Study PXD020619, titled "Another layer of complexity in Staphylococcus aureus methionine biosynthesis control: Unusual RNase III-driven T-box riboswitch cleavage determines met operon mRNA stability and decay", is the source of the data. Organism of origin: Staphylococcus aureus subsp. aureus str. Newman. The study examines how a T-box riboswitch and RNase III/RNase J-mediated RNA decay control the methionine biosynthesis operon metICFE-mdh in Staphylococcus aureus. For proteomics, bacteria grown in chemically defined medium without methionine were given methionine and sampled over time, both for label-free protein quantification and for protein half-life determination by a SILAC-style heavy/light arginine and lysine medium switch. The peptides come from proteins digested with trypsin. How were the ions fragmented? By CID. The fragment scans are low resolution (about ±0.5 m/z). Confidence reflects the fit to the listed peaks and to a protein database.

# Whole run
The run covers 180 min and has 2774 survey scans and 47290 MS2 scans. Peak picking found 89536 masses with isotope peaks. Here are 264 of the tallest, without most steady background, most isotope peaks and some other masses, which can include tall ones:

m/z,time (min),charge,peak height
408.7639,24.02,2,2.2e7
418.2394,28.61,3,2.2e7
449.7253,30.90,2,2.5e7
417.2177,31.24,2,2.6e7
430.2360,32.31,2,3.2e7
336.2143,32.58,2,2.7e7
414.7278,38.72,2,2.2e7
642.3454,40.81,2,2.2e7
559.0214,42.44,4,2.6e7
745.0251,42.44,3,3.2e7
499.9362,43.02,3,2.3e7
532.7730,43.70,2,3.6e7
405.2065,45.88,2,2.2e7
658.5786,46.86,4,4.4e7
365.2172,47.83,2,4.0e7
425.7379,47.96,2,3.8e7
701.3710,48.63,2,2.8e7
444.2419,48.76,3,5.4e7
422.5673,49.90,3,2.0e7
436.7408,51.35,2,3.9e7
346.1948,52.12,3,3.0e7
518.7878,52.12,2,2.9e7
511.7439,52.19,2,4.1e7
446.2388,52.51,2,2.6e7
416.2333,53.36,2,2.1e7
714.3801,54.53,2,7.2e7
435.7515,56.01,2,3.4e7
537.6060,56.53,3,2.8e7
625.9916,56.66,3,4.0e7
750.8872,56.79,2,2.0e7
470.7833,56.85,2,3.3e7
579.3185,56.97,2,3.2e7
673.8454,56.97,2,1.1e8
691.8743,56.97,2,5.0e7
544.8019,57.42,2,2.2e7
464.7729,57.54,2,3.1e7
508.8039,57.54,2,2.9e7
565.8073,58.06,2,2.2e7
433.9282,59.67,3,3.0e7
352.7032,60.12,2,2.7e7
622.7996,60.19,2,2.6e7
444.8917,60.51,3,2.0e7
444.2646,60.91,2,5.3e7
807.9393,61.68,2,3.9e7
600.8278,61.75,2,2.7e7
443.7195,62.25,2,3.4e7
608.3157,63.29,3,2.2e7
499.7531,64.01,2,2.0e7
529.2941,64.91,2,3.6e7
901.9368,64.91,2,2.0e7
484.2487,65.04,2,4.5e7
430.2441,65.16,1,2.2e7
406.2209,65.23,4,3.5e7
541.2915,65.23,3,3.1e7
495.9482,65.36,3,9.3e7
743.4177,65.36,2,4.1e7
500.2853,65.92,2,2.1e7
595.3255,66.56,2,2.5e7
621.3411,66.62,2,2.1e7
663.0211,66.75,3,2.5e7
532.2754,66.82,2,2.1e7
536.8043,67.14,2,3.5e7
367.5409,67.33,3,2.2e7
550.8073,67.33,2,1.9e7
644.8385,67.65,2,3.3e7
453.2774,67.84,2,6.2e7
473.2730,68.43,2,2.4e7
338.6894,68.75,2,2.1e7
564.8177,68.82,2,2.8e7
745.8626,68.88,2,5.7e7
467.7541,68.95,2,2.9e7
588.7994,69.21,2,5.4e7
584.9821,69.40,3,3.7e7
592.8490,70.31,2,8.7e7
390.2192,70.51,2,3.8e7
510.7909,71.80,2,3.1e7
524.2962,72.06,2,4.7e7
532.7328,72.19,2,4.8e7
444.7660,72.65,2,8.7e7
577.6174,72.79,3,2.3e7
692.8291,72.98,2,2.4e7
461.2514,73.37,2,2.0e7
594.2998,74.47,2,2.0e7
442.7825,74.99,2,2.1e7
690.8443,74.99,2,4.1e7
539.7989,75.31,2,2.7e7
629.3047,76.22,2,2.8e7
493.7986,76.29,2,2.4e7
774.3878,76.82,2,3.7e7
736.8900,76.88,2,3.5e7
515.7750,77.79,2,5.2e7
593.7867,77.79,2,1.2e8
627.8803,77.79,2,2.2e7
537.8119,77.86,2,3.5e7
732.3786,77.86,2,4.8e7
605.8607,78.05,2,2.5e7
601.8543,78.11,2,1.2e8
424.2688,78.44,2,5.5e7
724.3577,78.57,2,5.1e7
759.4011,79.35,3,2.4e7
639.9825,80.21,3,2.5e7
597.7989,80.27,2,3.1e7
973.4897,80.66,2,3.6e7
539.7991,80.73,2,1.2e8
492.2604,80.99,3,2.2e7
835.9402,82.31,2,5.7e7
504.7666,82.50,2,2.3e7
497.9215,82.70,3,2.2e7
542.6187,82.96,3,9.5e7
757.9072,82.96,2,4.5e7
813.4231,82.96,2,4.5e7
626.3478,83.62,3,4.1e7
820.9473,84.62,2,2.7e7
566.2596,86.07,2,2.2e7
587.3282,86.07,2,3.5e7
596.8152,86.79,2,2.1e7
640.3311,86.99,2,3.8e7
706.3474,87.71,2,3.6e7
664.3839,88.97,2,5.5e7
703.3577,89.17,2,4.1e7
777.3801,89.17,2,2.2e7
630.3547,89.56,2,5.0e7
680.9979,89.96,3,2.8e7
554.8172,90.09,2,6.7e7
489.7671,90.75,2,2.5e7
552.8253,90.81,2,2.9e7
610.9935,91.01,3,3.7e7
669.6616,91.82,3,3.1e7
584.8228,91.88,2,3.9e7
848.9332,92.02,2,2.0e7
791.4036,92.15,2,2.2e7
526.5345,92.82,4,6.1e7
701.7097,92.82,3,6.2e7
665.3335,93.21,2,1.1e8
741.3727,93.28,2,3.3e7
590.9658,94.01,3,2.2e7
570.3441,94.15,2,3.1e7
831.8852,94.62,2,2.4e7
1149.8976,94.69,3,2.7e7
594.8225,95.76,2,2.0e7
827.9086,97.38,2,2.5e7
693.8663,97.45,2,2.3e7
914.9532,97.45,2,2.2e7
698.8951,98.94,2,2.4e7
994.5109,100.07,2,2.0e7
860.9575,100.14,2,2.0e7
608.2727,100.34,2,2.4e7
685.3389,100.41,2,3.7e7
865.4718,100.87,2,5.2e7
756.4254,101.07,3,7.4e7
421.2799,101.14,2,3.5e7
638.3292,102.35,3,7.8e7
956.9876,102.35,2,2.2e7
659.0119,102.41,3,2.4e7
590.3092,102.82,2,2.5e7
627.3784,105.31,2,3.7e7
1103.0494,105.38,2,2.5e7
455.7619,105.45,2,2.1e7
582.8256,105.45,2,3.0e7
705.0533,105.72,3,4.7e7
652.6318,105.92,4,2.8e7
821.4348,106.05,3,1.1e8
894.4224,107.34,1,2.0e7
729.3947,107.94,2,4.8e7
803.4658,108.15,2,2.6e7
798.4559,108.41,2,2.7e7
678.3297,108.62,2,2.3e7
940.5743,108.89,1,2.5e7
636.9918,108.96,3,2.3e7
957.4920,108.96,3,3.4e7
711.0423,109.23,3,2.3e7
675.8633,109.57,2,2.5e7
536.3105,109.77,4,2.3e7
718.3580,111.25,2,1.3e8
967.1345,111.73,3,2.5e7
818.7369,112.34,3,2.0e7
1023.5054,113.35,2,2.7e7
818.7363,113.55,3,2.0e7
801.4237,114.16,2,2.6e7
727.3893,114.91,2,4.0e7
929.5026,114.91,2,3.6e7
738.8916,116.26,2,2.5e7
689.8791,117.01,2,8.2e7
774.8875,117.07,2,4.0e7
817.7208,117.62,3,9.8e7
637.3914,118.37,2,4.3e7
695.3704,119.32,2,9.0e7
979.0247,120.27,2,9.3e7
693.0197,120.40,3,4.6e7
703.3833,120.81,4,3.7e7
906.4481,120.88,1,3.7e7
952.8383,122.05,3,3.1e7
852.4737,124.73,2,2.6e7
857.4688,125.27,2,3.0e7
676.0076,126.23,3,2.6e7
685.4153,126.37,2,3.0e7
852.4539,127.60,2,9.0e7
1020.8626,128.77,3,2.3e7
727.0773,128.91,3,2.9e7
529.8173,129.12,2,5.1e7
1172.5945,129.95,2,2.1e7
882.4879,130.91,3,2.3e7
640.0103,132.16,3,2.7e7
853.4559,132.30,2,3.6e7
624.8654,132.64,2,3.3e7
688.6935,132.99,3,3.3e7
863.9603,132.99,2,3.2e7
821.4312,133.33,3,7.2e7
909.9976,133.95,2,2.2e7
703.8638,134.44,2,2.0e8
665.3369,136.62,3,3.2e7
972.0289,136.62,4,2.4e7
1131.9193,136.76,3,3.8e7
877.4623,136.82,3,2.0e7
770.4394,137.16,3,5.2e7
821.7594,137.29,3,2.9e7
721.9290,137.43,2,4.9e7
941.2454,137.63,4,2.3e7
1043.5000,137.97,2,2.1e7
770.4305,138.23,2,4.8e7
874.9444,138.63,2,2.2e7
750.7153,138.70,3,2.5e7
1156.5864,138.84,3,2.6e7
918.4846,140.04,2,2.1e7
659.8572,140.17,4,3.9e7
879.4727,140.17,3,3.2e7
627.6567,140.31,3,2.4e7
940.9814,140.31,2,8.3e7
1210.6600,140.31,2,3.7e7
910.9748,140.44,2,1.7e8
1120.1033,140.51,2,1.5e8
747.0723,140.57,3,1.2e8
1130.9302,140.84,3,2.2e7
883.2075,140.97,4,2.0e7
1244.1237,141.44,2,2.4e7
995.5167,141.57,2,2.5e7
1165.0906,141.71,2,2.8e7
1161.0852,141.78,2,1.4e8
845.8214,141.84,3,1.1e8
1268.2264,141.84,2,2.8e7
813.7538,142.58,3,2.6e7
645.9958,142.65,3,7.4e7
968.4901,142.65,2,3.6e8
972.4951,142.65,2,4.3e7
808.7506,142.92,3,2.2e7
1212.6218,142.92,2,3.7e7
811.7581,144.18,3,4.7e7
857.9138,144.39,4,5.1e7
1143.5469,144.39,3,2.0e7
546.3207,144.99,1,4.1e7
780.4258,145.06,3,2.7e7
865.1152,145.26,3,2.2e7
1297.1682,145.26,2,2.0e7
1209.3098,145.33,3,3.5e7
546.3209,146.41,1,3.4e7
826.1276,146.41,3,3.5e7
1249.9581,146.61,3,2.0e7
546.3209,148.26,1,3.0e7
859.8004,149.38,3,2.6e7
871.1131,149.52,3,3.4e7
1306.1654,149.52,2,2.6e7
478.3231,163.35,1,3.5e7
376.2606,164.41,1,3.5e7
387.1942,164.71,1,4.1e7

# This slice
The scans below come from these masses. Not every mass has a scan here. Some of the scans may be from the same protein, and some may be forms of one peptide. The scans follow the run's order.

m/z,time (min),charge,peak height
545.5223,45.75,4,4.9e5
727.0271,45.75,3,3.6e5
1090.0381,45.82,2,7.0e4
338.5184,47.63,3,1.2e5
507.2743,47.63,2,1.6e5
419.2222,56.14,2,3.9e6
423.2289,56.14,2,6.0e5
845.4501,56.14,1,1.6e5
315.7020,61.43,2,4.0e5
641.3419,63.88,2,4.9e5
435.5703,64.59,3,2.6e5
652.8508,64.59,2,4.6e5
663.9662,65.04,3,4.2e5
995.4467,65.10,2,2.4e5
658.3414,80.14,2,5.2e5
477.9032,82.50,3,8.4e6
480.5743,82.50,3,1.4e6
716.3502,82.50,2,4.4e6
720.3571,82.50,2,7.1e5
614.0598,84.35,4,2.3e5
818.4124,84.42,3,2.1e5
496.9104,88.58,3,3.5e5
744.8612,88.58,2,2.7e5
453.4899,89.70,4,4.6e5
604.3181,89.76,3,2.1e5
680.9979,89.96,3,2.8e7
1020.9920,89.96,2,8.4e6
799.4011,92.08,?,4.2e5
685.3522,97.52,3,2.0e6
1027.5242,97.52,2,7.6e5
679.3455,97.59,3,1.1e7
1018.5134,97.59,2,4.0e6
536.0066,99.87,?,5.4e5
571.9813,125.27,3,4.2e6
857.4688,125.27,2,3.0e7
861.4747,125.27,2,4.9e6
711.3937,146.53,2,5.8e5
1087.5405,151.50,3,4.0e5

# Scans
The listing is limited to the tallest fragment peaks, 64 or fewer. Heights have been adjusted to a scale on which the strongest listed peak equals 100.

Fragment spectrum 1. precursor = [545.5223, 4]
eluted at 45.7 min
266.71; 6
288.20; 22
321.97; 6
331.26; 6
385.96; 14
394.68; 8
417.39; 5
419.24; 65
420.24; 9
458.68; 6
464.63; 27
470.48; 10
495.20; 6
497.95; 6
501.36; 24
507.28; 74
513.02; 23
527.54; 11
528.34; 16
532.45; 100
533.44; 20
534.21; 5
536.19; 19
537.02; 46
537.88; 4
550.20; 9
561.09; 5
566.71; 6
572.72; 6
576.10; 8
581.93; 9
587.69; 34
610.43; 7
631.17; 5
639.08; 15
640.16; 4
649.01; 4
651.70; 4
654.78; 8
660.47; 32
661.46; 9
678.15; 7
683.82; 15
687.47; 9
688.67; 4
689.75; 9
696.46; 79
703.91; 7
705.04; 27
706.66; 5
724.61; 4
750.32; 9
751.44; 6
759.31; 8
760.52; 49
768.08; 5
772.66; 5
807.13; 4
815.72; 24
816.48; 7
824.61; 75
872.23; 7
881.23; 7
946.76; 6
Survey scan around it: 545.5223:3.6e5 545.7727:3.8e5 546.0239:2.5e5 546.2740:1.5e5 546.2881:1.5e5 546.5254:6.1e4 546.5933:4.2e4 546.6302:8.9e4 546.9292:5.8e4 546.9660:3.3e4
ID: ISNIHTSGHGSQGDQQLMLR
Probability: 0.90
From: Ribonuclease J 1 (rnj1, Q99V09)
Assigned peaks: 288.20 y2, 419.24 y3, 532.45 y4, 660.47 y5, 394.68 y6++, 689.75 y19+++, 610.43 b12++, 639.08 b13++, 696.46 b14++, 760.52 b15++, 507.28 b15+++, 824.61 b16++, 550.20 b16+++, 705.04 y13-H2O++, 687.47 b14-H2O++, 420.24 y3 iso1, 533.44 y4 iso1, 661.46 y5 iso1

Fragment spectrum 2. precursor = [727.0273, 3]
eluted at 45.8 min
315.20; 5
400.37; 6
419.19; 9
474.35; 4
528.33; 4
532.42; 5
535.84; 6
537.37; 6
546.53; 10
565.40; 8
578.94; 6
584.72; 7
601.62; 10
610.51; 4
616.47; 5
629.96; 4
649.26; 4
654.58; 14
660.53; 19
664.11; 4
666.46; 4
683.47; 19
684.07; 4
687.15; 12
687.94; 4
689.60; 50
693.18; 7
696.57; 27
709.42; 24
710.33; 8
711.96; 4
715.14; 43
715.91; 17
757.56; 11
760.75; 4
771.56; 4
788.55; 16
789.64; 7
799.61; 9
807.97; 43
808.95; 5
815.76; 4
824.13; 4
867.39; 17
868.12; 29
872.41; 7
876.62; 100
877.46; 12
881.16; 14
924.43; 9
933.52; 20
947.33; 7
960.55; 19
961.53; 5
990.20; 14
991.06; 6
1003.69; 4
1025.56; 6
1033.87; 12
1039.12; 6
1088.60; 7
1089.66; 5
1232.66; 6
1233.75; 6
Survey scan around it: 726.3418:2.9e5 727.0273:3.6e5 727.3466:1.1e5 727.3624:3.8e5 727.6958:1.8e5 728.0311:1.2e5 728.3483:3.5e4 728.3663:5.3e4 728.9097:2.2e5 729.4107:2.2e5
The same neutral mass as scan 1, at another charge and at about the same time. The peaks in common include scan 1's b12++, b14++, y3, y4, y5 and y19+++.
ID: ISNIHTSGHGSQGDQQLMLR
Probability: 0.99
From: Ribonuclease J 1 (rnj1, Q99V09)
Assigned peaks: 419.19 y3, 532.42 y4, 660.53 y5, 788.55 y6, 960.55 y8, 1088.60 y9, 1232.66 y11, 757.56 y14++, 807.97 y15++, 876.62 y16++, 990.20 y18++, 1033.87 y19++, 689.60 y19+++, 315.20 b3, 565.40 b5, 666.46 b6, 474.35 b9++, 546.53 b11++, 610.51 b12++, 696.57 b14++, 881.16 b17++, 771.56 y6-NH3, 601.62 b12-H2O++, 789.64 y6 iso1, 961.53 y8 iso1, 1089.66 y9 iso1, 1233.75 y11 iso1

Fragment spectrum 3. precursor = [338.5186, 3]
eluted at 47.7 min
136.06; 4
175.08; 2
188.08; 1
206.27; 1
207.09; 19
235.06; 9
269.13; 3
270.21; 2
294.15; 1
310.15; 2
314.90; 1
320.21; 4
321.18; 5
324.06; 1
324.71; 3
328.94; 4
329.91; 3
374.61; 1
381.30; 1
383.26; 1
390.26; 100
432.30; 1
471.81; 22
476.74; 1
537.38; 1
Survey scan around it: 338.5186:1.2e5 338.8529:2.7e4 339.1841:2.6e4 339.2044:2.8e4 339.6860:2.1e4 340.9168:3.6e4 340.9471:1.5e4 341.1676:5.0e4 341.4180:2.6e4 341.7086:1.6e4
ID: AYLESFRK
Probability: 0.90
From: UPF0291 protein SAV1341 (SAV1341, P60074)
Assigned peaks: 269.13 y4++, 390.26 y6++, 471.81 y7++, 235.06 b2, 324.71 y5-H2O++, 207.09 a2, 320.21 a3, 136.06 imm. Y

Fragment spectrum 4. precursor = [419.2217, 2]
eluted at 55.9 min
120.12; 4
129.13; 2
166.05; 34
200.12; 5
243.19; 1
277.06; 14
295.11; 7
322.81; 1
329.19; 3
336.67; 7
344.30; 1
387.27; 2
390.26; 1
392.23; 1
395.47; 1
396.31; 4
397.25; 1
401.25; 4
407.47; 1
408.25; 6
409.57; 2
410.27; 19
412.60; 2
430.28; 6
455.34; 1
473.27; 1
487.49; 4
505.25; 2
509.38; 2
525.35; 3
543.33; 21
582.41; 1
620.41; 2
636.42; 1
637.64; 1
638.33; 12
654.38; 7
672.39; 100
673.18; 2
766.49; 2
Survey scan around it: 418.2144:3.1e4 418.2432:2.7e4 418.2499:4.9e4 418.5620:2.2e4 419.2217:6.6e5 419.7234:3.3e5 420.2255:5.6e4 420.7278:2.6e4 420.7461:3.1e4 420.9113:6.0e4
ID: AKETLEF
Probability: 0.99
From: Pyruvate dehydrogenase E1 component subunit beta (pdhB, P0A0A3)
Assigned peaks: 166.05 y1, 295.11 y2, 408.25 y3, 509.38 y4, 638.33 y5, 200.12 b2, 329.19 b3, 430.28 b4, 543.33 b5, 672.39 b6, 336.67 b6++, 277.06 y2-H2O, 525.35 b5-H2O, 654.38 b6-H2O, 410.27 parent-H2O++, 120.12 imm. F

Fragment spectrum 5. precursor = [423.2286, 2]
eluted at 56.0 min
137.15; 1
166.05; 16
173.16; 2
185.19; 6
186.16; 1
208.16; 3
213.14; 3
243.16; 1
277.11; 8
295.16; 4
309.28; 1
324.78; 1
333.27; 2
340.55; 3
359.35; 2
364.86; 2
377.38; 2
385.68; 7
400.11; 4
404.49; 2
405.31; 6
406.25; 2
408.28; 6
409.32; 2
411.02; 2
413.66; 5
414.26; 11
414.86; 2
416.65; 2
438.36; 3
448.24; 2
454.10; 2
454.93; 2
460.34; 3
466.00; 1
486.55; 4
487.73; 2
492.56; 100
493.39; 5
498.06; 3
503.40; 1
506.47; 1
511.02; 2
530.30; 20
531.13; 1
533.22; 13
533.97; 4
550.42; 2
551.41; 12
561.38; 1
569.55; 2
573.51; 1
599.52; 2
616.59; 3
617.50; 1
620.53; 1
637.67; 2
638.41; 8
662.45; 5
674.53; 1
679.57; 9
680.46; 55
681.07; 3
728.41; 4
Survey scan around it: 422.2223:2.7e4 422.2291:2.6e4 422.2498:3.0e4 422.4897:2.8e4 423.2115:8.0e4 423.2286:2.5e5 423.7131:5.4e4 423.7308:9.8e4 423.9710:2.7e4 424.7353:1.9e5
Against scan 4, the neutral mass is about 8.01 Da heavier. Recurring here: that scan's y1, y2, y3 and y5. Shifted by that mass: that scan's b2 to 208.16, b4 to 438.36, b5 to 551.41, b6 to 680.46.
ID: AK(+8.01)ETLEF
Probability: 0.95
From: Pyruvate dehydrogenase E1 component subunit beta (pdhB, P0A0A3)
Assigned peaks: 166.05 y1, 295.16 y2, 408.28 y3, 638.41 y5, 208.16 b2, 438.36 b4, 551.41 b5, 680.46 b6, 277.11 y2-H2O, 662.45 b6-H2O, 414.26 parent-H2O++, 409.32 y3 iso1

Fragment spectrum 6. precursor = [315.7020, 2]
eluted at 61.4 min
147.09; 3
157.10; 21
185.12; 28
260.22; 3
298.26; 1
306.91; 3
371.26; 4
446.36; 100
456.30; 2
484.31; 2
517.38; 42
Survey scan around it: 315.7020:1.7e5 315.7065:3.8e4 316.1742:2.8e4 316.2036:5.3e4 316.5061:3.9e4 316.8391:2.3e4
ID: not identified

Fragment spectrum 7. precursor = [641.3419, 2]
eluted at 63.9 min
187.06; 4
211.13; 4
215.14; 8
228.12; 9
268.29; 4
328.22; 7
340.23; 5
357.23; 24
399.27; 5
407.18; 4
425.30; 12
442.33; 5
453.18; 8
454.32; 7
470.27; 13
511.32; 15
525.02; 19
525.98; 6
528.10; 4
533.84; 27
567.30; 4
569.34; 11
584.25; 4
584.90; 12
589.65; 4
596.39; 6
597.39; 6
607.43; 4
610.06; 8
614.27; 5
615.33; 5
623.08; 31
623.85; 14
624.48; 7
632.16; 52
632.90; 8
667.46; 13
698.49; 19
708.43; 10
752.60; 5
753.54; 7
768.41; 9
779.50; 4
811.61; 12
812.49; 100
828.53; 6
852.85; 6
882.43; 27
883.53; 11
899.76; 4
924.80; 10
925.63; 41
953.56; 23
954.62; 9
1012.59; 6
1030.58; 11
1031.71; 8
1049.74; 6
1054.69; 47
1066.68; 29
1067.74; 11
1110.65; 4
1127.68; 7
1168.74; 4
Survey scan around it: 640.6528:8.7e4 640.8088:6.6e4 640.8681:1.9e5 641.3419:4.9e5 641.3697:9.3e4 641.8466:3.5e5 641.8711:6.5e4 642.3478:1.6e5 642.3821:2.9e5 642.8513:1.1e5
ID: LNEINEDSVIK(+8.01)
Probability: 0.99
From: Ribonuclease J 1 (rnj1, Q99V09)
Assigned peaks: 268.29 y2, 569.34 y5, 698.49 y6, 812.49 y7, 925.63 y8, 1054.69 y9, 1168.74 y10, 584.90 y10++, 228.12 b2, 357.23 b3, 470.27 b4, 584.25 b5, 828.53 b7, 1127.68 b10, 211.13 b2-NH3, 340.23 b3-NH3, 453.18 b4-NH3, 567.30 b5-NH3, 1110.65 b10-NH3, 442.33 a4, 632.16 parent-H2O++

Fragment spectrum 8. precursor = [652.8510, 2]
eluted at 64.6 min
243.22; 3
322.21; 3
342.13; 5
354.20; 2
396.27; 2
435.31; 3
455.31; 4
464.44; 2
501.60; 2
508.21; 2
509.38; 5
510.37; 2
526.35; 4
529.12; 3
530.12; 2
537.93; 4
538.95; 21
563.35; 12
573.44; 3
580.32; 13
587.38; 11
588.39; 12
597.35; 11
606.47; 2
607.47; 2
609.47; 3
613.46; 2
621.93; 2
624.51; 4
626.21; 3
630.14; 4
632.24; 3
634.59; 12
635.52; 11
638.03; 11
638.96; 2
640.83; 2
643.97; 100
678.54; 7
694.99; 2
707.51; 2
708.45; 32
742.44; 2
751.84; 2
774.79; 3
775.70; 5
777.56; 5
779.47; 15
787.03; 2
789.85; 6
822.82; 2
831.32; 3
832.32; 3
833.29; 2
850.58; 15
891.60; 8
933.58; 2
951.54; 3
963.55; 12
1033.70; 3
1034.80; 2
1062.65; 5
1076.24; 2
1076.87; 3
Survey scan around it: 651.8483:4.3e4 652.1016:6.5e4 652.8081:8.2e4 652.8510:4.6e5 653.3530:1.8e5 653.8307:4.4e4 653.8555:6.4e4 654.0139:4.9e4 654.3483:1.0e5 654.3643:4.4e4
ID: EVGQNVDKIFR
Probability: 0.99
From: Ribonuclease J 1 (rnj1, Q99V09)
Assigned peaks: 322.21 y2, 435.31 y3, 563.35 y4, 678.54 y5, 777.56 y6, 891.60 y7, 538.95 y9++, 588.39 y10++, 742.44 b7, 609.47 b6-H2O, 643.97 parent-H2O++

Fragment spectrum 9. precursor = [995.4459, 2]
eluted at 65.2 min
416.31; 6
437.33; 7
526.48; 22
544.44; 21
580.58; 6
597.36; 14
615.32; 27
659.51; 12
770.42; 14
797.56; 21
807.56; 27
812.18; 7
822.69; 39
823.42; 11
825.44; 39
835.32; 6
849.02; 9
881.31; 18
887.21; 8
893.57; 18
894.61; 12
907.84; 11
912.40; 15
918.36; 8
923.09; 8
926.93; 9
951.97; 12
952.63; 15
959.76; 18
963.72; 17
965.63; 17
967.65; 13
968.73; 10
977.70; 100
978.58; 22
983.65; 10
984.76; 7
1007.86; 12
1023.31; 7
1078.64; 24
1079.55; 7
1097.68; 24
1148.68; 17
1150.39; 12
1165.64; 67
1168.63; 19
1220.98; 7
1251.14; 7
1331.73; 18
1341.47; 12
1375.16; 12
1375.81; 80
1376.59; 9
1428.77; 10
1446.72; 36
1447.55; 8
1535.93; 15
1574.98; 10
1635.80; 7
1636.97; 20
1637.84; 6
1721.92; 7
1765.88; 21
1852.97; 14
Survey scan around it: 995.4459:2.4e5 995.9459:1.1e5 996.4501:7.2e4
ID: HSETC(+57.02)PISANAYDQFNK(+8.01)
Probability: 0.99
From: Uncharacterized protein (NWMN_0710, A0A0H3K7K9)
Assigned peaks: 416.31 y3, 544.44 y4, 659.51 y5, 822.69 y6, 893.57 y7, 1078.64 y9, 1165.64 y10, 1375.81 y12, 1535.93 y13, 1636.97 y14, 1765.88 y15, 1852.97 y16, 615.32 b5, 825.44 b7, 912.40 b8, 983.65 b9, 1097.68 b10, 1168.63 b11, 1331.73 b12, 1446.72 b13, 1721.92 b15, 526.48 y4-H2O, 1148.68 y10-NH3, 437.33 b4-H2O, 597.36 b5-H2O, 807.56 b7-H2O, 965.63 b9-H2O, 1428.77 b13-H2O, 797.56 a7, 894.61 y7 iso1, 984.76 b9 iso1, 1447.55 b13 iso1, 1637.84 y14 iso1

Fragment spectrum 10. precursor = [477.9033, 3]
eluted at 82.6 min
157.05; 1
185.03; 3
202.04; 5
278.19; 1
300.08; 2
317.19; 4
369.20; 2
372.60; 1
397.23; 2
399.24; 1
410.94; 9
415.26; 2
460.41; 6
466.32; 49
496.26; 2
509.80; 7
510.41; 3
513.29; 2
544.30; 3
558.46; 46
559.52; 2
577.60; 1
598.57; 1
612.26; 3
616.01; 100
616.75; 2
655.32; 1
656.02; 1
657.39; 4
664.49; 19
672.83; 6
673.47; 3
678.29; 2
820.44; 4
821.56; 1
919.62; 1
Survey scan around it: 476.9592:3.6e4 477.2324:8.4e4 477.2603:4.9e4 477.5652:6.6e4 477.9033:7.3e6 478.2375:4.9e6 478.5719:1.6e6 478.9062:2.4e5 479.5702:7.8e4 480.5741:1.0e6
ID: SNDPVVYLEHMK
Probability: 0.99
From: Pyruvate dehydrogenase E1 component subunit beta (pdhB, P0A0A3)
Assigned peaks: 415.26 y3, 544.30 y4, 657.39 y5, 820.44 y6, 410.94 y6++, 460.41 y7++, 558.46 y9++, 616.01 y10++, 672.83 y11++, 202.04 b2, 317.19 b3, 513.29 b5, 612.26 b6, 185.03 b2-NH3, 300.08 b3-NH3, 496.26 b5-NH3, 821.56 y6 iso1

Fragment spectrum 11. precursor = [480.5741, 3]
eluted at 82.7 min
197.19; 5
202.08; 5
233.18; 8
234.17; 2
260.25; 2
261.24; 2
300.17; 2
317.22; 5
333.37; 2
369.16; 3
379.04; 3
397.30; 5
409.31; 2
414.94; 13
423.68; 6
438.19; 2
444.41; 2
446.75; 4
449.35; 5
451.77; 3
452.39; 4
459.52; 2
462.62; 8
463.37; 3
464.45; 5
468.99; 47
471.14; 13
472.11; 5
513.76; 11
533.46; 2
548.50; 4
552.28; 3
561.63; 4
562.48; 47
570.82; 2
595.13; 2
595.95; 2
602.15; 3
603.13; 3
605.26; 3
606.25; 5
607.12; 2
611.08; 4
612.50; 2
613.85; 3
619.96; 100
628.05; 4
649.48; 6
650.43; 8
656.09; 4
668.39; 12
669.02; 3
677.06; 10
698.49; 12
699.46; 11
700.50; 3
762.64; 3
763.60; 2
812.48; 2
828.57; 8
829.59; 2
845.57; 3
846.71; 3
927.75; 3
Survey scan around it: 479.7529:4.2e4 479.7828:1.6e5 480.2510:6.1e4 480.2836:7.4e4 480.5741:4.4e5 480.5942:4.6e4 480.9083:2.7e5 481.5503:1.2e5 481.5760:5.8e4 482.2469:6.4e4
Against scan 10, the neutral mass is about 8.01 Da heavier. Shared peaks include scan 10's b2, b3 and b6. Moved by the same mass, divided by the ion's charge: scan 10's y4 to 552.28, y6 to 828.57, y6++ to 414.94, y7++ to 464.45, y9++ to 562.48.
ID: SNDPVVYLEHMK(+8.01)
Probability: 0.99
From: Pyruvate dehydrogenase E1 component subunit beta (pdhB, P0A0A3)
Assigned peaks: 552.28 y4, 828.57 y6, 414.94 y6++, 464.45 y7++, 513.76 y8++, 562.48 y9++, 619.96 y10++, 677.06 y11++, 202.08 b2, 317.22 b3, 612.50 b6, 829.59 y6 iso1

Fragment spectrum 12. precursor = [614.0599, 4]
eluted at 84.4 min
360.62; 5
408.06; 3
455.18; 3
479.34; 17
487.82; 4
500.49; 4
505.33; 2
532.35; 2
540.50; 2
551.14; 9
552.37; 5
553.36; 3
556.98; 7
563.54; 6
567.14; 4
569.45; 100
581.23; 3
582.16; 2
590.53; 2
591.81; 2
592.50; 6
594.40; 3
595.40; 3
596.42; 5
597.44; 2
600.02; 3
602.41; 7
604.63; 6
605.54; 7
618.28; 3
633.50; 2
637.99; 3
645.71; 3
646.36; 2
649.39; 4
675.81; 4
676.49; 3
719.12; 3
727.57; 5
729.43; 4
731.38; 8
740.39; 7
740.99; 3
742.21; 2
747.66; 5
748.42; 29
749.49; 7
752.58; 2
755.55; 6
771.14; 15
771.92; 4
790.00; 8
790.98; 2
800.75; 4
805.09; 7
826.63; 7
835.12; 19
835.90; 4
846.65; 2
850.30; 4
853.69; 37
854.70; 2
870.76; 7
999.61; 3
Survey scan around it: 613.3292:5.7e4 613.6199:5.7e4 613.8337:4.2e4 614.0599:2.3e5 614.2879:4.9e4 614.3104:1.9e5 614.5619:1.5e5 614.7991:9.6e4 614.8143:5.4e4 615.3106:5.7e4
ID: SFREEVPEEEYTIDIGKANVK
Probability: 0.99
From: Pyruvate dehydrogenase E1 component subunit beta (pdhB, P0A0A3)
Assigned peaks: 729.43 y7, 479.34 y9++, 853.69 y15++, 569.45 y15+++, 649.39 b5, 748.42 b6, 749.49 b6 iso1

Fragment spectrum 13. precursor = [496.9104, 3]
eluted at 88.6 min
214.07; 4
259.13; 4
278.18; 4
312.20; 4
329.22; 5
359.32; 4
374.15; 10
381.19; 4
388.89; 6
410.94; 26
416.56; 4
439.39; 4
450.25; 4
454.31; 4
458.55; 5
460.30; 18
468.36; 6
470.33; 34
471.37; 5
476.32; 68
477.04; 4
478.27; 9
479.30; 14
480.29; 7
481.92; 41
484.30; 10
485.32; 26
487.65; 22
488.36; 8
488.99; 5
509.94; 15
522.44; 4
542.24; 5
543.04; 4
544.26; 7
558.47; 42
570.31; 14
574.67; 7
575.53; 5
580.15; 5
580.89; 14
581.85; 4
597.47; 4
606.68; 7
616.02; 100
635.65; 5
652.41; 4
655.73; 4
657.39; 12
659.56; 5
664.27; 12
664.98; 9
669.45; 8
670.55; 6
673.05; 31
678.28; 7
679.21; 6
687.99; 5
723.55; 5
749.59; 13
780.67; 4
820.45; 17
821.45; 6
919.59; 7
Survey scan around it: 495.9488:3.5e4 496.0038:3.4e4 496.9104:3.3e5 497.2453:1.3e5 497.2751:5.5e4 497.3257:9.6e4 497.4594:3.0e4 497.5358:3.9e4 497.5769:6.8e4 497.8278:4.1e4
Relative to scan 10, the neutral mass is about 57.02 Da heavier. Shared peaks include scan 10's y4, y5, y6, y6++, y7++, y9++, y10++ and y11++. Shifted by that mass: that scan's b2 to 259.13, b3 to 374.15, b5 to 570.31, b6 to 669.45.
ID: (+57.02)-SNDPVVYLEHMK
Probability: 0.85
Alternatives: another sequence or form (0.15)
From: Pyruvate dehydrogenase E1 component subunit beta (pdhB, P0A0A3)
Assigned peaks: 278.18 y2, 544.26 y4, 657.39 y5, 820.45 y6, 410.94 y6++, 919.59 y7, 460.30 y7++, 509.94 y8++, 558.47 y9++, 616.02 y10++, 673.05 y11++, 259.13 b2, 374.15 b3, 570.31 b5, 669.45 b6, 821.45 y6 iso1

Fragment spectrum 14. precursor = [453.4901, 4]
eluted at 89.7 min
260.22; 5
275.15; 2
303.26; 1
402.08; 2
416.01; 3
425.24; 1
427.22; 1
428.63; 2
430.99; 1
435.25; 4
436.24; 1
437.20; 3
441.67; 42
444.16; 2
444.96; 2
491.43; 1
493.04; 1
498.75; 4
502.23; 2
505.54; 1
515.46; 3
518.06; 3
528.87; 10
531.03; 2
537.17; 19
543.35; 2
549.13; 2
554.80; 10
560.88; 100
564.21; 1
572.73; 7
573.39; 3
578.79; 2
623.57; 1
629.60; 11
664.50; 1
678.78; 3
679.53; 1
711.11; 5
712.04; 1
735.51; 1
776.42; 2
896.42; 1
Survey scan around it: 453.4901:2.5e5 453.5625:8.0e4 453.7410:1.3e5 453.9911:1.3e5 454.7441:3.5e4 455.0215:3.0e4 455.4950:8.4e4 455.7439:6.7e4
ID: MADHVIDNLGDKLELK
Probability: 0.99
From: Dephospho-CoA kinase (coaE, P63830)
Assigned peaks: 260.22 y2, 515.46 y9++, 572.73 y10++, 629.60 y11++, 678.78 y12++, 498.75 y13+++, 560.88 y15+++, 518.06 b14+++, 554.80 y15-H2O+++, 437.20 b4-H2O, 537.17 y14+++ or b5-NH3

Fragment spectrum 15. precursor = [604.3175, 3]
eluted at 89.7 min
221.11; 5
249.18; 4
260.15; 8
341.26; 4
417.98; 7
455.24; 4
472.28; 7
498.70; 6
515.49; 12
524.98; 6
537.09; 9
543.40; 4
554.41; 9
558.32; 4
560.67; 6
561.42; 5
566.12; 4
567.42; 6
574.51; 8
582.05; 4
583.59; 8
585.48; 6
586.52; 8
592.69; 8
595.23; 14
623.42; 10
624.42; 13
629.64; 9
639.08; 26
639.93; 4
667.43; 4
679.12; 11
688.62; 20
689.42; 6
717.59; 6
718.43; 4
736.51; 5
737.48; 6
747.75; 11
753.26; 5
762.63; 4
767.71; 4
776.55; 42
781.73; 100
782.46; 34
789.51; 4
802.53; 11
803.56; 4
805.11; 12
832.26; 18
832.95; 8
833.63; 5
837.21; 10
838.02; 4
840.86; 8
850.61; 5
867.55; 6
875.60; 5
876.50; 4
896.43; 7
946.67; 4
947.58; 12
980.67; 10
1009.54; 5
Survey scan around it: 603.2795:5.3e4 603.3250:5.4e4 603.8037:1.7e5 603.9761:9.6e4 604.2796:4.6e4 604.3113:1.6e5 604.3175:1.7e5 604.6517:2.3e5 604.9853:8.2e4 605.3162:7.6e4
The same neutral mass as scan 14, at another charge and at about the same time. The peaks in common include scan 14's y2, y9++, y11++ and y12++.
ID: MADHVIDNLGDKLELK
Probability: 0.99
From: Dephospho-CoA kinase (coaE, P63830)
Assigned peaks: 260.15 y2, 802.53 y7, 515.49 y9++, 629.64 y11++, 679.12 y12++, 747.75 y13++, 805.11 y14++, 537.09 y14+++, 455.24 b4, 554.41 b5, 667.43 b6, 782.46 b7, 896.43 b8, 1009.54 b9, 776.55 b14++, 832.95 b15++, 803.56 y7 iso1

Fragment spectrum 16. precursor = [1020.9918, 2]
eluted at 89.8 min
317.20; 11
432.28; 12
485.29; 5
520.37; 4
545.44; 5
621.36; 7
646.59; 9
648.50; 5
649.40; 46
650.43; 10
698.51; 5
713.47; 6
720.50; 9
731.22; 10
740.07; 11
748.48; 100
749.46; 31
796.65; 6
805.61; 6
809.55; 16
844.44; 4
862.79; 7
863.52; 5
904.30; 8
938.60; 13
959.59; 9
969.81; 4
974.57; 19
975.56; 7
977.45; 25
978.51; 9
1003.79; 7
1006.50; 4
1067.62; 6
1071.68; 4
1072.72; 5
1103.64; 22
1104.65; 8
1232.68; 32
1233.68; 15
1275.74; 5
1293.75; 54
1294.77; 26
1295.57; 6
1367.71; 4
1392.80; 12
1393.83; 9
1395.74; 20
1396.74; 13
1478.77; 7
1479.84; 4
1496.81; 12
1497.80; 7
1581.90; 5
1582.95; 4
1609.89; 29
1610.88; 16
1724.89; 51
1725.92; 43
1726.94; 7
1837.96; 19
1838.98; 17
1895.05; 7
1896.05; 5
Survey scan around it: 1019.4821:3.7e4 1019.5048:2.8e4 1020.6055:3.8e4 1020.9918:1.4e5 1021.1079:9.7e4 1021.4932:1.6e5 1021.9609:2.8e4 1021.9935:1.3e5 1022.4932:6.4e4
Against scan 12, the neutral mass is about 412.24 Da lighter. Shared peaks include scan 12's b5 and b6. Moved by the same mass: that scan's y7 to 317.20 (y3 here).
ID: SFREEVPEEEYTIDIGK
Probability: 0.99
From: Pyruvate dehydrogenase E1 component subunit beta (pdhB, P0A0A3)
Assigned peaks: 317.20 y3, 432.28 y4, 545.44 y5, 646.59 y6, 809.55 y7, 938.60 y8, 1067.62 y9, 1293.75 y11, 1392.80 y12, 904.30 y15++, 977.45 y16++, 520.37 b4, 649.40 b5, 748.48 b6, 974.57 b8, 1103.64 b9, 1232.68 b10, 1395.74 b11, 698.51 b11++, 1496.81 b12, 1609.89 b13, 805.61 b13++, 1724.89 b14, 1837.96 b15, 1895.05 b16, 1275.74 y11-H2O, 1478.77 b12-H2O, 740.07 b12-H2O++, 621.36 a5, 720.50 a6, 1367.71 a11, 1581.90 a13, 650.43 b5 iso1, 749.46 b6 iso1, 975.56 b8 iso1, 1104.65 b9 iso1, 1233.68 b10 iso1, 1294.77 y11 iso1, 1393.83 y12 iso1, 1396.74 b11 iso1, 1497.80 b12 iso1, 1610.88 b13 iso1, 1725.92 b14 iso1, 1838.98 b15 iso1, 1896.05 b16 iso1

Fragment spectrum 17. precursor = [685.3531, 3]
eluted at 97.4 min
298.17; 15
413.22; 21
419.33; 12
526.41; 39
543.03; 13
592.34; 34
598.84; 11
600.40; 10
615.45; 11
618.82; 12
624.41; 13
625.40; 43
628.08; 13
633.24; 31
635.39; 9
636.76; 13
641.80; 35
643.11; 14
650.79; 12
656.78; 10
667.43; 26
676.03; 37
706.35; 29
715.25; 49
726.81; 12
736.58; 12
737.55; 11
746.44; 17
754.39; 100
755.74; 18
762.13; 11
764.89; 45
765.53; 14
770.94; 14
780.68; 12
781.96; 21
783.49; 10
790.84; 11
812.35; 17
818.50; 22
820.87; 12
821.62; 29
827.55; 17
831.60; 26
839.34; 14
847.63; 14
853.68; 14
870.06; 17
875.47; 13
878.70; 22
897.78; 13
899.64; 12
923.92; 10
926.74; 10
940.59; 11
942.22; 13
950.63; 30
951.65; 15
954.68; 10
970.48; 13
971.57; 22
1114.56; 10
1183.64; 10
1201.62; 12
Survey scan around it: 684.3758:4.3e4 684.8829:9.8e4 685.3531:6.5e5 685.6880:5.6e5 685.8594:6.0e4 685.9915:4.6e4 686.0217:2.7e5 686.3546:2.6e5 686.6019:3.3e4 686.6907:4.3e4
ID: AAEELEK(+8.01)DGYSVEVIDLR(+10.01)
Probability: 0.99
From: Pyruvate dehydrogenase E1 component subunit beta (pdhB, P0A0A3)
Assigned peaks: 298.17 y2, 413.22 y3, 526.41 y4, 625.40 y5, 754.39 y6, 940.59 y8, 770.94 y13++, 827.55 y14++, 1114.56 b10, 1201.62 b11, 650.79 b12++, 715.25 b13++, 764.89 b14++, 821.62 b15++, 592.34 b11-H2O++, 641.80 b12-H2O++, 812.35 b15-H2O++, 870.06 b16-H2O++, 706.35 y12++ or b13-H2O++

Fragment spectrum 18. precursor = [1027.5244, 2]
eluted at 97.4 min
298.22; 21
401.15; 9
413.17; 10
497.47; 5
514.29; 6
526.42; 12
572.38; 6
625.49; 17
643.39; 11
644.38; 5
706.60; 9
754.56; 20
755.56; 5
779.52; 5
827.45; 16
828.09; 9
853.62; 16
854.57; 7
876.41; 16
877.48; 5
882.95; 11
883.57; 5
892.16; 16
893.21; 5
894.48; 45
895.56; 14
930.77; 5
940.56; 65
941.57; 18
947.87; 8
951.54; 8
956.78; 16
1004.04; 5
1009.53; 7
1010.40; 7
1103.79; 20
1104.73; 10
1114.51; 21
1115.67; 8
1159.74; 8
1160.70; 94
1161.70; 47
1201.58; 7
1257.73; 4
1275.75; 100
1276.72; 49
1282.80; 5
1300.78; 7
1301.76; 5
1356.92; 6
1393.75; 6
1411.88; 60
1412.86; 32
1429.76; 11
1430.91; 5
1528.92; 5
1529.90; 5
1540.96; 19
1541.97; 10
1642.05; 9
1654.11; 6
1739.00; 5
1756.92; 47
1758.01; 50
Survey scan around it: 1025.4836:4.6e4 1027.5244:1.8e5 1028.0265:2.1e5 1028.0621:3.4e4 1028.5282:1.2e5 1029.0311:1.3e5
The same neutral mass as scan 17, in a different charge state and at about the same time. Shared peaks include that scan's b11, y2, y3, y4, y5, y6, y8 and y14++.
ID: AAEELEK(+8.01)DGYSVEVIDLR(+10.01)
Probability: 0.99
From: Pyruvate dehydrogenase E1 component subunit beta (pdhB, P0A0A3)
Assigned peaks: 298.22 y2, 413.17 y3, 526.42 y4, 625.49 y5, 754.56 y6, 853.62 y7, 940.56 y8, 1103.79 y9, 1160.70 y10, 1275.75 y11, 1411.88 y12, 1540.96 y13, 1654.11 y14, 827.45 y14++, 892.16 y15++, 956.78 y16++, 401.15 b4, 514.29 b5, 643.39 b6, 779.52 b7, 894.48 b8, 951.54 b9, 1114.51 b10, 1201.58 b11, 1300.78 b12, 1429.76 b13, 1528.92 b14, 1642.05 b15, 1756.92 b16, 1257.73 y11-H2O, 1393.75 y12-H2O, 876.41 b8-H2O, 1282.80 b12-H2O, 1739.00 b16-H2O, 706.60 y12++ or b13-H2O++, 644.38 b6 iso1, 755.56 y6 iso1, 854.57 y7 iso1, 895.56 b8 iso1, 941.57 y8 iso1, 1104.73 y9 iso1, 1115.67 b10 iso1, 1161.70 y10 iso1, 1276.72 y11 iso1, 1301.76 b12 iso1, 1412.86 y12 iso1, 1430.91 b13 iso1, 1529.90 b14 iso1, 1541.97 y13 iso1, 1758.01 b16 iso1

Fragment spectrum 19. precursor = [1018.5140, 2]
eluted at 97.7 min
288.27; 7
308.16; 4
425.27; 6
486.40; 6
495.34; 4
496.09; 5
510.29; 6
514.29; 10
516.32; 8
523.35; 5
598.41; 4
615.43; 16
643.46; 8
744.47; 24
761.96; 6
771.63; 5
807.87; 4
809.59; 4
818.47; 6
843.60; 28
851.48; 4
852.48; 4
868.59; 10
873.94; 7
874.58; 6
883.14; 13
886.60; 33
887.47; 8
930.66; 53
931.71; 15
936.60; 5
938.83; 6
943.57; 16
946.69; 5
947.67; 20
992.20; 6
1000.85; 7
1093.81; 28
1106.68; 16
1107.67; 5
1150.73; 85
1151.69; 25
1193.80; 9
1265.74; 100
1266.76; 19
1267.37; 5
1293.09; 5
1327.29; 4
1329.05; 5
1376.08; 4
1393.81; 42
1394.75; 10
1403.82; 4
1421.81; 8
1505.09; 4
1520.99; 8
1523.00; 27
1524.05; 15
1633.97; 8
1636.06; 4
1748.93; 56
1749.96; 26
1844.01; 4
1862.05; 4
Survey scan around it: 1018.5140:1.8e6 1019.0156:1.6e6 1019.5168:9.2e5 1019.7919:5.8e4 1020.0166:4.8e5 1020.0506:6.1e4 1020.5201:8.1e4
Against scan 18, this peptide measures about 18.02 Da lighter. Shared peaks include that scan's b5 and b6. Moved by the same mass, divided by the ion's charge: that scan's y12 to 1393.81, y13 to 1523.00, y14 to 1636.06, y14++ to 818.47, y15++ to 883.14.
ID: AAEELEKDGYSVEVIDLR
Probability: 0.99
From: Pyruvate dehydrogenase E1 component subunit beta (pdhB, P0A0A3)
Assigned peaks: 288.27 y2, 516.32 y4, 744.47 y6, 843.60 y7, 930.66 y8, 1093.81 y9, 1150.73 y10, 1265.74 y11, 1393.81 y12, 1523.00 y13, 761.96 y13++, 1636.06 y14, 818.47 y14++, 883.14 y15++, 947.67 y16++, 514.29 b5, 643.46 b6, 771.63 b7, 886.60 b8, 943.57 b9, 1106.68 b10, 1193.80 b11, 1421.81 b13, 1520.99 b14, 1633.97 b15, 1748.93 b16, 1862.05 b17, 598.41 y5-NH3, 868.59 b8-H2O, 1403.82 b13-H2O, 1844.01 b17-H2O, 486.40 a5, 615.43 y5 or a6, 887.47 b8 iso1, 931.71 y8 iso1, 1107.67 b10 iso1, 1151.69 y10 iso1, 1266.76 y11 iso1, 1394.75 y12 iso1, 1524.05 y13 iso1, 1749.96 b16 iso1

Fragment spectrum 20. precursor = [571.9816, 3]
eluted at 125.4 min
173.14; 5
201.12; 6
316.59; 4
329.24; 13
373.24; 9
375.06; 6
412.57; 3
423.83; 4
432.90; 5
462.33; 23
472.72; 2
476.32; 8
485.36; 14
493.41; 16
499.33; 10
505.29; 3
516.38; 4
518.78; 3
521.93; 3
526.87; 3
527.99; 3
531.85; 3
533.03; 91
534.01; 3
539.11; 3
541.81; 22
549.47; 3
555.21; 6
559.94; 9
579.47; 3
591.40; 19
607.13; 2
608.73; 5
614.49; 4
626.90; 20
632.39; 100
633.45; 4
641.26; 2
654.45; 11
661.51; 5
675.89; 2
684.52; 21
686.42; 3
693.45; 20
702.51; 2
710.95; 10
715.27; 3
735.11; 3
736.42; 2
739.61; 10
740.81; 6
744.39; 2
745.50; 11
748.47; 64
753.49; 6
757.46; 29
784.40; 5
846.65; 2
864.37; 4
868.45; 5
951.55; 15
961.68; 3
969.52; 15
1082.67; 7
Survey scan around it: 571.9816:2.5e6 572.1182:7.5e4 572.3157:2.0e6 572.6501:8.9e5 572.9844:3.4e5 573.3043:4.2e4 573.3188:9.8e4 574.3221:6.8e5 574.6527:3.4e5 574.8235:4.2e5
ID: TVQPIDVDTIVASVEK
Probability: 0.99
From: Pyruvate dehydrogenase E1 component subunit beta (pdhB, P0A0A3)
Assigned peaks: 462.33 y4, 632.39 y6, 745.50 y7, 373.24 y7++, 846.65 y8, 423.83 y8++, 961.68 y9, 693.45 y13++, 757.46 y14++, 201.12 b2, 329.24 b3, 654.45 b6, 753.49 b7, 868.45 b8, 969.52 b9, 485.36 b9++, 1082.67 b10, 541.81 b10++, 591.40 b11++, 626.90 b12++, 614.49 y6-H2O, 684.52 y13-H2O++, 748.47 y14-H2O++, 736.42 b7-NH3, 951.55 b9-H2O, 476.32 b9-H2O++, 533.03 b10-H2O++, 710.95 b14-H2O++, 173.14 a2, 633.45 y6 iso1

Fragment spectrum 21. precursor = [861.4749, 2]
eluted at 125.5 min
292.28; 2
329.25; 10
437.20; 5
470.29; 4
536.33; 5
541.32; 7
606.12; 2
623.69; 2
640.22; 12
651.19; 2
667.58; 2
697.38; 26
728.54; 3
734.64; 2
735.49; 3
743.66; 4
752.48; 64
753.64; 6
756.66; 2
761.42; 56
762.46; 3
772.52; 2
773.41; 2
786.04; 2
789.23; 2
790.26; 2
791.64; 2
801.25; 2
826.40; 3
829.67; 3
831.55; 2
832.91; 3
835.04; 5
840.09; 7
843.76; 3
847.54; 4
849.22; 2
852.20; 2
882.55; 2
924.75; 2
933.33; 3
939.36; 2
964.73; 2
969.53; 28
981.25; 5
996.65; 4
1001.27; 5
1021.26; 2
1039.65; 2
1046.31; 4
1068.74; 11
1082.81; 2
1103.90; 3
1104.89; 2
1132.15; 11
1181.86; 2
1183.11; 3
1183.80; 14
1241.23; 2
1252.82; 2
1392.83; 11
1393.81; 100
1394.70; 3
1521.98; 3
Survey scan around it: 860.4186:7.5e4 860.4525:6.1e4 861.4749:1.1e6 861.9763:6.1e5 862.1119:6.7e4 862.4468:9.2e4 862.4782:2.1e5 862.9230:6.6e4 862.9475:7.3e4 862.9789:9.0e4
Compared with scan 20, the neutral mass is about 8.01 Da heavier. Shared peaks include scan 20's b3. Shifted by that mass, divided by the ion's charge: scan 20's y4 to 470.29, y13++ to 697.38, y14++ to 761.42.
ID: TVQPIDVDTIVASVEK(+8.01)
Probability: 0.99
From: Pyruvate dehydrogenase E1 component subunit beta (pdhB, P0A0A3)
Assigned peaks: 470.29 y4, 541.32 y5, 1068.74 y10, 1183.80 y11, 1393.81 y13, 697.38 y13++, 1521.98 y14, 761.42 y14++, 329.25 b3, 752.48 y14-H2O++, 640.22 y6 or y12-H2O++, 969.53 y9 or b9, 1394.70 y13 iso1

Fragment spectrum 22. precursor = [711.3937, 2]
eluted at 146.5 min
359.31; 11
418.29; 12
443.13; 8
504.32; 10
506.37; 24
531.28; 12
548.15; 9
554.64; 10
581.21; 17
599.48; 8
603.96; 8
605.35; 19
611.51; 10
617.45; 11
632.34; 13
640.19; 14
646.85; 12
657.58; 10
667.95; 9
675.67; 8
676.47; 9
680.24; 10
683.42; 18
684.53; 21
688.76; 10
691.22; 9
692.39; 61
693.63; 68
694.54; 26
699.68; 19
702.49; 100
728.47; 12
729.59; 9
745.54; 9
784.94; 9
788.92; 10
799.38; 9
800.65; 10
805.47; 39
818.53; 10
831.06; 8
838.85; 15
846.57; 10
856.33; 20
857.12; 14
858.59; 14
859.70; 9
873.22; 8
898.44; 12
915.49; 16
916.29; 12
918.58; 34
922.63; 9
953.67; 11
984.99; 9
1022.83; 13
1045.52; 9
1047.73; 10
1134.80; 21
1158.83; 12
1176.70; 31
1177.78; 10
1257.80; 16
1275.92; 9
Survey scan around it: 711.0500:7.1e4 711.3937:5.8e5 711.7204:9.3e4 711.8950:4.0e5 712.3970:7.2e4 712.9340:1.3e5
ID: STVSELLSVFGFK(+8.01)
Probability: 0.99
From: Dephospho-CoA kinase (coaE, P63830)
Assigned peaks: 359.31 y3, 506.37 y4, 605.35 y5, 692.39 y6, 805.47 y7, 918.58 y8, 1047.73 y9, 667.95 y12++, 504.32 b5, 799.38 b8-H2O, 898.44 b9-H2O, 1045.52 b10-H2O, 617.45 y11++ or b6, 702.49 parent-H2O++

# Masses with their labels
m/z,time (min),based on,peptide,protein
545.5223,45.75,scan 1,ISNIHTSGHGSQGDQQLMLR,rnj1
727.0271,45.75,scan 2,ISNIHTSGHGSQGDQQLMLR,rnj1
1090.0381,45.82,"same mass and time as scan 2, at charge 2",ISNIHTSGHGSQGDQQLMLR,rnj1
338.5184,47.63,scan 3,AYLESFRK,SAV1341
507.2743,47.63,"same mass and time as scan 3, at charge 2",AYLESFRK,SAV1341
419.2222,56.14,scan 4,AKETLEF,pdhB
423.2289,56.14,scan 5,AK(+8.01)ETLEF,pdhB
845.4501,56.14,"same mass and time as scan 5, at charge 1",AK(+8.01)ETLEF,pdhB
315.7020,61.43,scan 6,unlabelled,-
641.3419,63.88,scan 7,LNEINEDSVIK(+8.01),rnj1
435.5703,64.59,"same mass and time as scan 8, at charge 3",EVGQNVDKIFR,rnj1
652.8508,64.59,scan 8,EVGQNVDKIFR,rnj1
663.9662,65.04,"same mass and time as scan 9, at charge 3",HSETC(+57.02)PISANAYDQFNK(+8.01),Uncharacterized protein (A0A0H3K7K9)
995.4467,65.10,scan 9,HSETC(+57.02)PISANAYDQFNK(+8.01),Uncharacterized protein (A0A0H3K7K9)
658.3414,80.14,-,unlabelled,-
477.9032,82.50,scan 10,SNDPVVYLEHMK,pdhB
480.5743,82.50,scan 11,SNDPVVYLEHMK(+8.01),pdhB
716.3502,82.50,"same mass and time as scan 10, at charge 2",SNDPVVYLEHMK,pdhB
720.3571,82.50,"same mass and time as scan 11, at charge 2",SNDPVVYLEHMK(+8.01),pdhB
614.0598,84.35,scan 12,SFREEVPEEEYTIDIGKANVK,pdhB
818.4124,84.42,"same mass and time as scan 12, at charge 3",SFREEVPEEEYTIDIGKANVK,pdhB
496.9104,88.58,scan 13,(+57.02)-SNDPVVYLEHMK,pdhB
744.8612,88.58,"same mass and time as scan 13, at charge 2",(+57.02)-SNDPVVYLEHMK,pdhB
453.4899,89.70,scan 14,MADHVIDNLGDKLELK,coaE
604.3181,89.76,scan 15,MADHVIDNLGDKLELK,coaE
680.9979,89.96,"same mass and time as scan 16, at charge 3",SFREEVPEEEYTIDIGK,pdhB
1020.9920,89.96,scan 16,SFREEVPEEEYTIDIGK,pdhB
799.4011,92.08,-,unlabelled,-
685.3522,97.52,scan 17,AAEELEK(+8.01)DGYSVEVIDLR(+10.01),pdhB
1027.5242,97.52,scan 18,AAEELEK(+8.01)DGYSVEVIDLR(+10.01),pdhB
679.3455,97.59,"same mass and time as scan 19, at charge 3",AAEELEKDGYSVEVIDLR,pdhB
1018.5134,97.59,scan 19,AAEELEKDGYSVEVIDLR,pdhB
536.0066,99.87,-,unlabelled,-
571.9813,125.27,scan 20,TVQPIDVDTIVASVEK,pdhB
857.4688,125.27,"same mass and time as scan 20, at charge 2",TVQPIDVDTIVASVEK,pdhB
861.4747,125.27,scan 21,TVQPIDVDTIVASVEK(+8.01),pdhB
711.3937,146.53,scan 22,STVSELLSVFGFK(+8.01),coaE
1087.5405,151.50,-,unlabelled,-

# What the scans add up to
- Scans 1, 2, 7 and 8: 3 peptides of Ribonuclease J 1 (rnj1, Q99V09). These scans cover residues 119-129, 210-220 and 360-379 of its 565 residues.
- Scans 4, 5, 10, 11, 12, 13, 16, 17, 18, 19, 20 and 21: 6 peptides of Pyruvate dehydrogenase E1 component subunit beta (pdhB, P0A0A3). These scans cover residues 164-175, 179-199, 220-253 and 319-325 of its 325 residues.
- Scans 14, 15 and 22: 2 peptides of Dephospho-CoA kinase (coaE, P63830). These scans cover residues 16-28 and 170-185 of its 207 residues.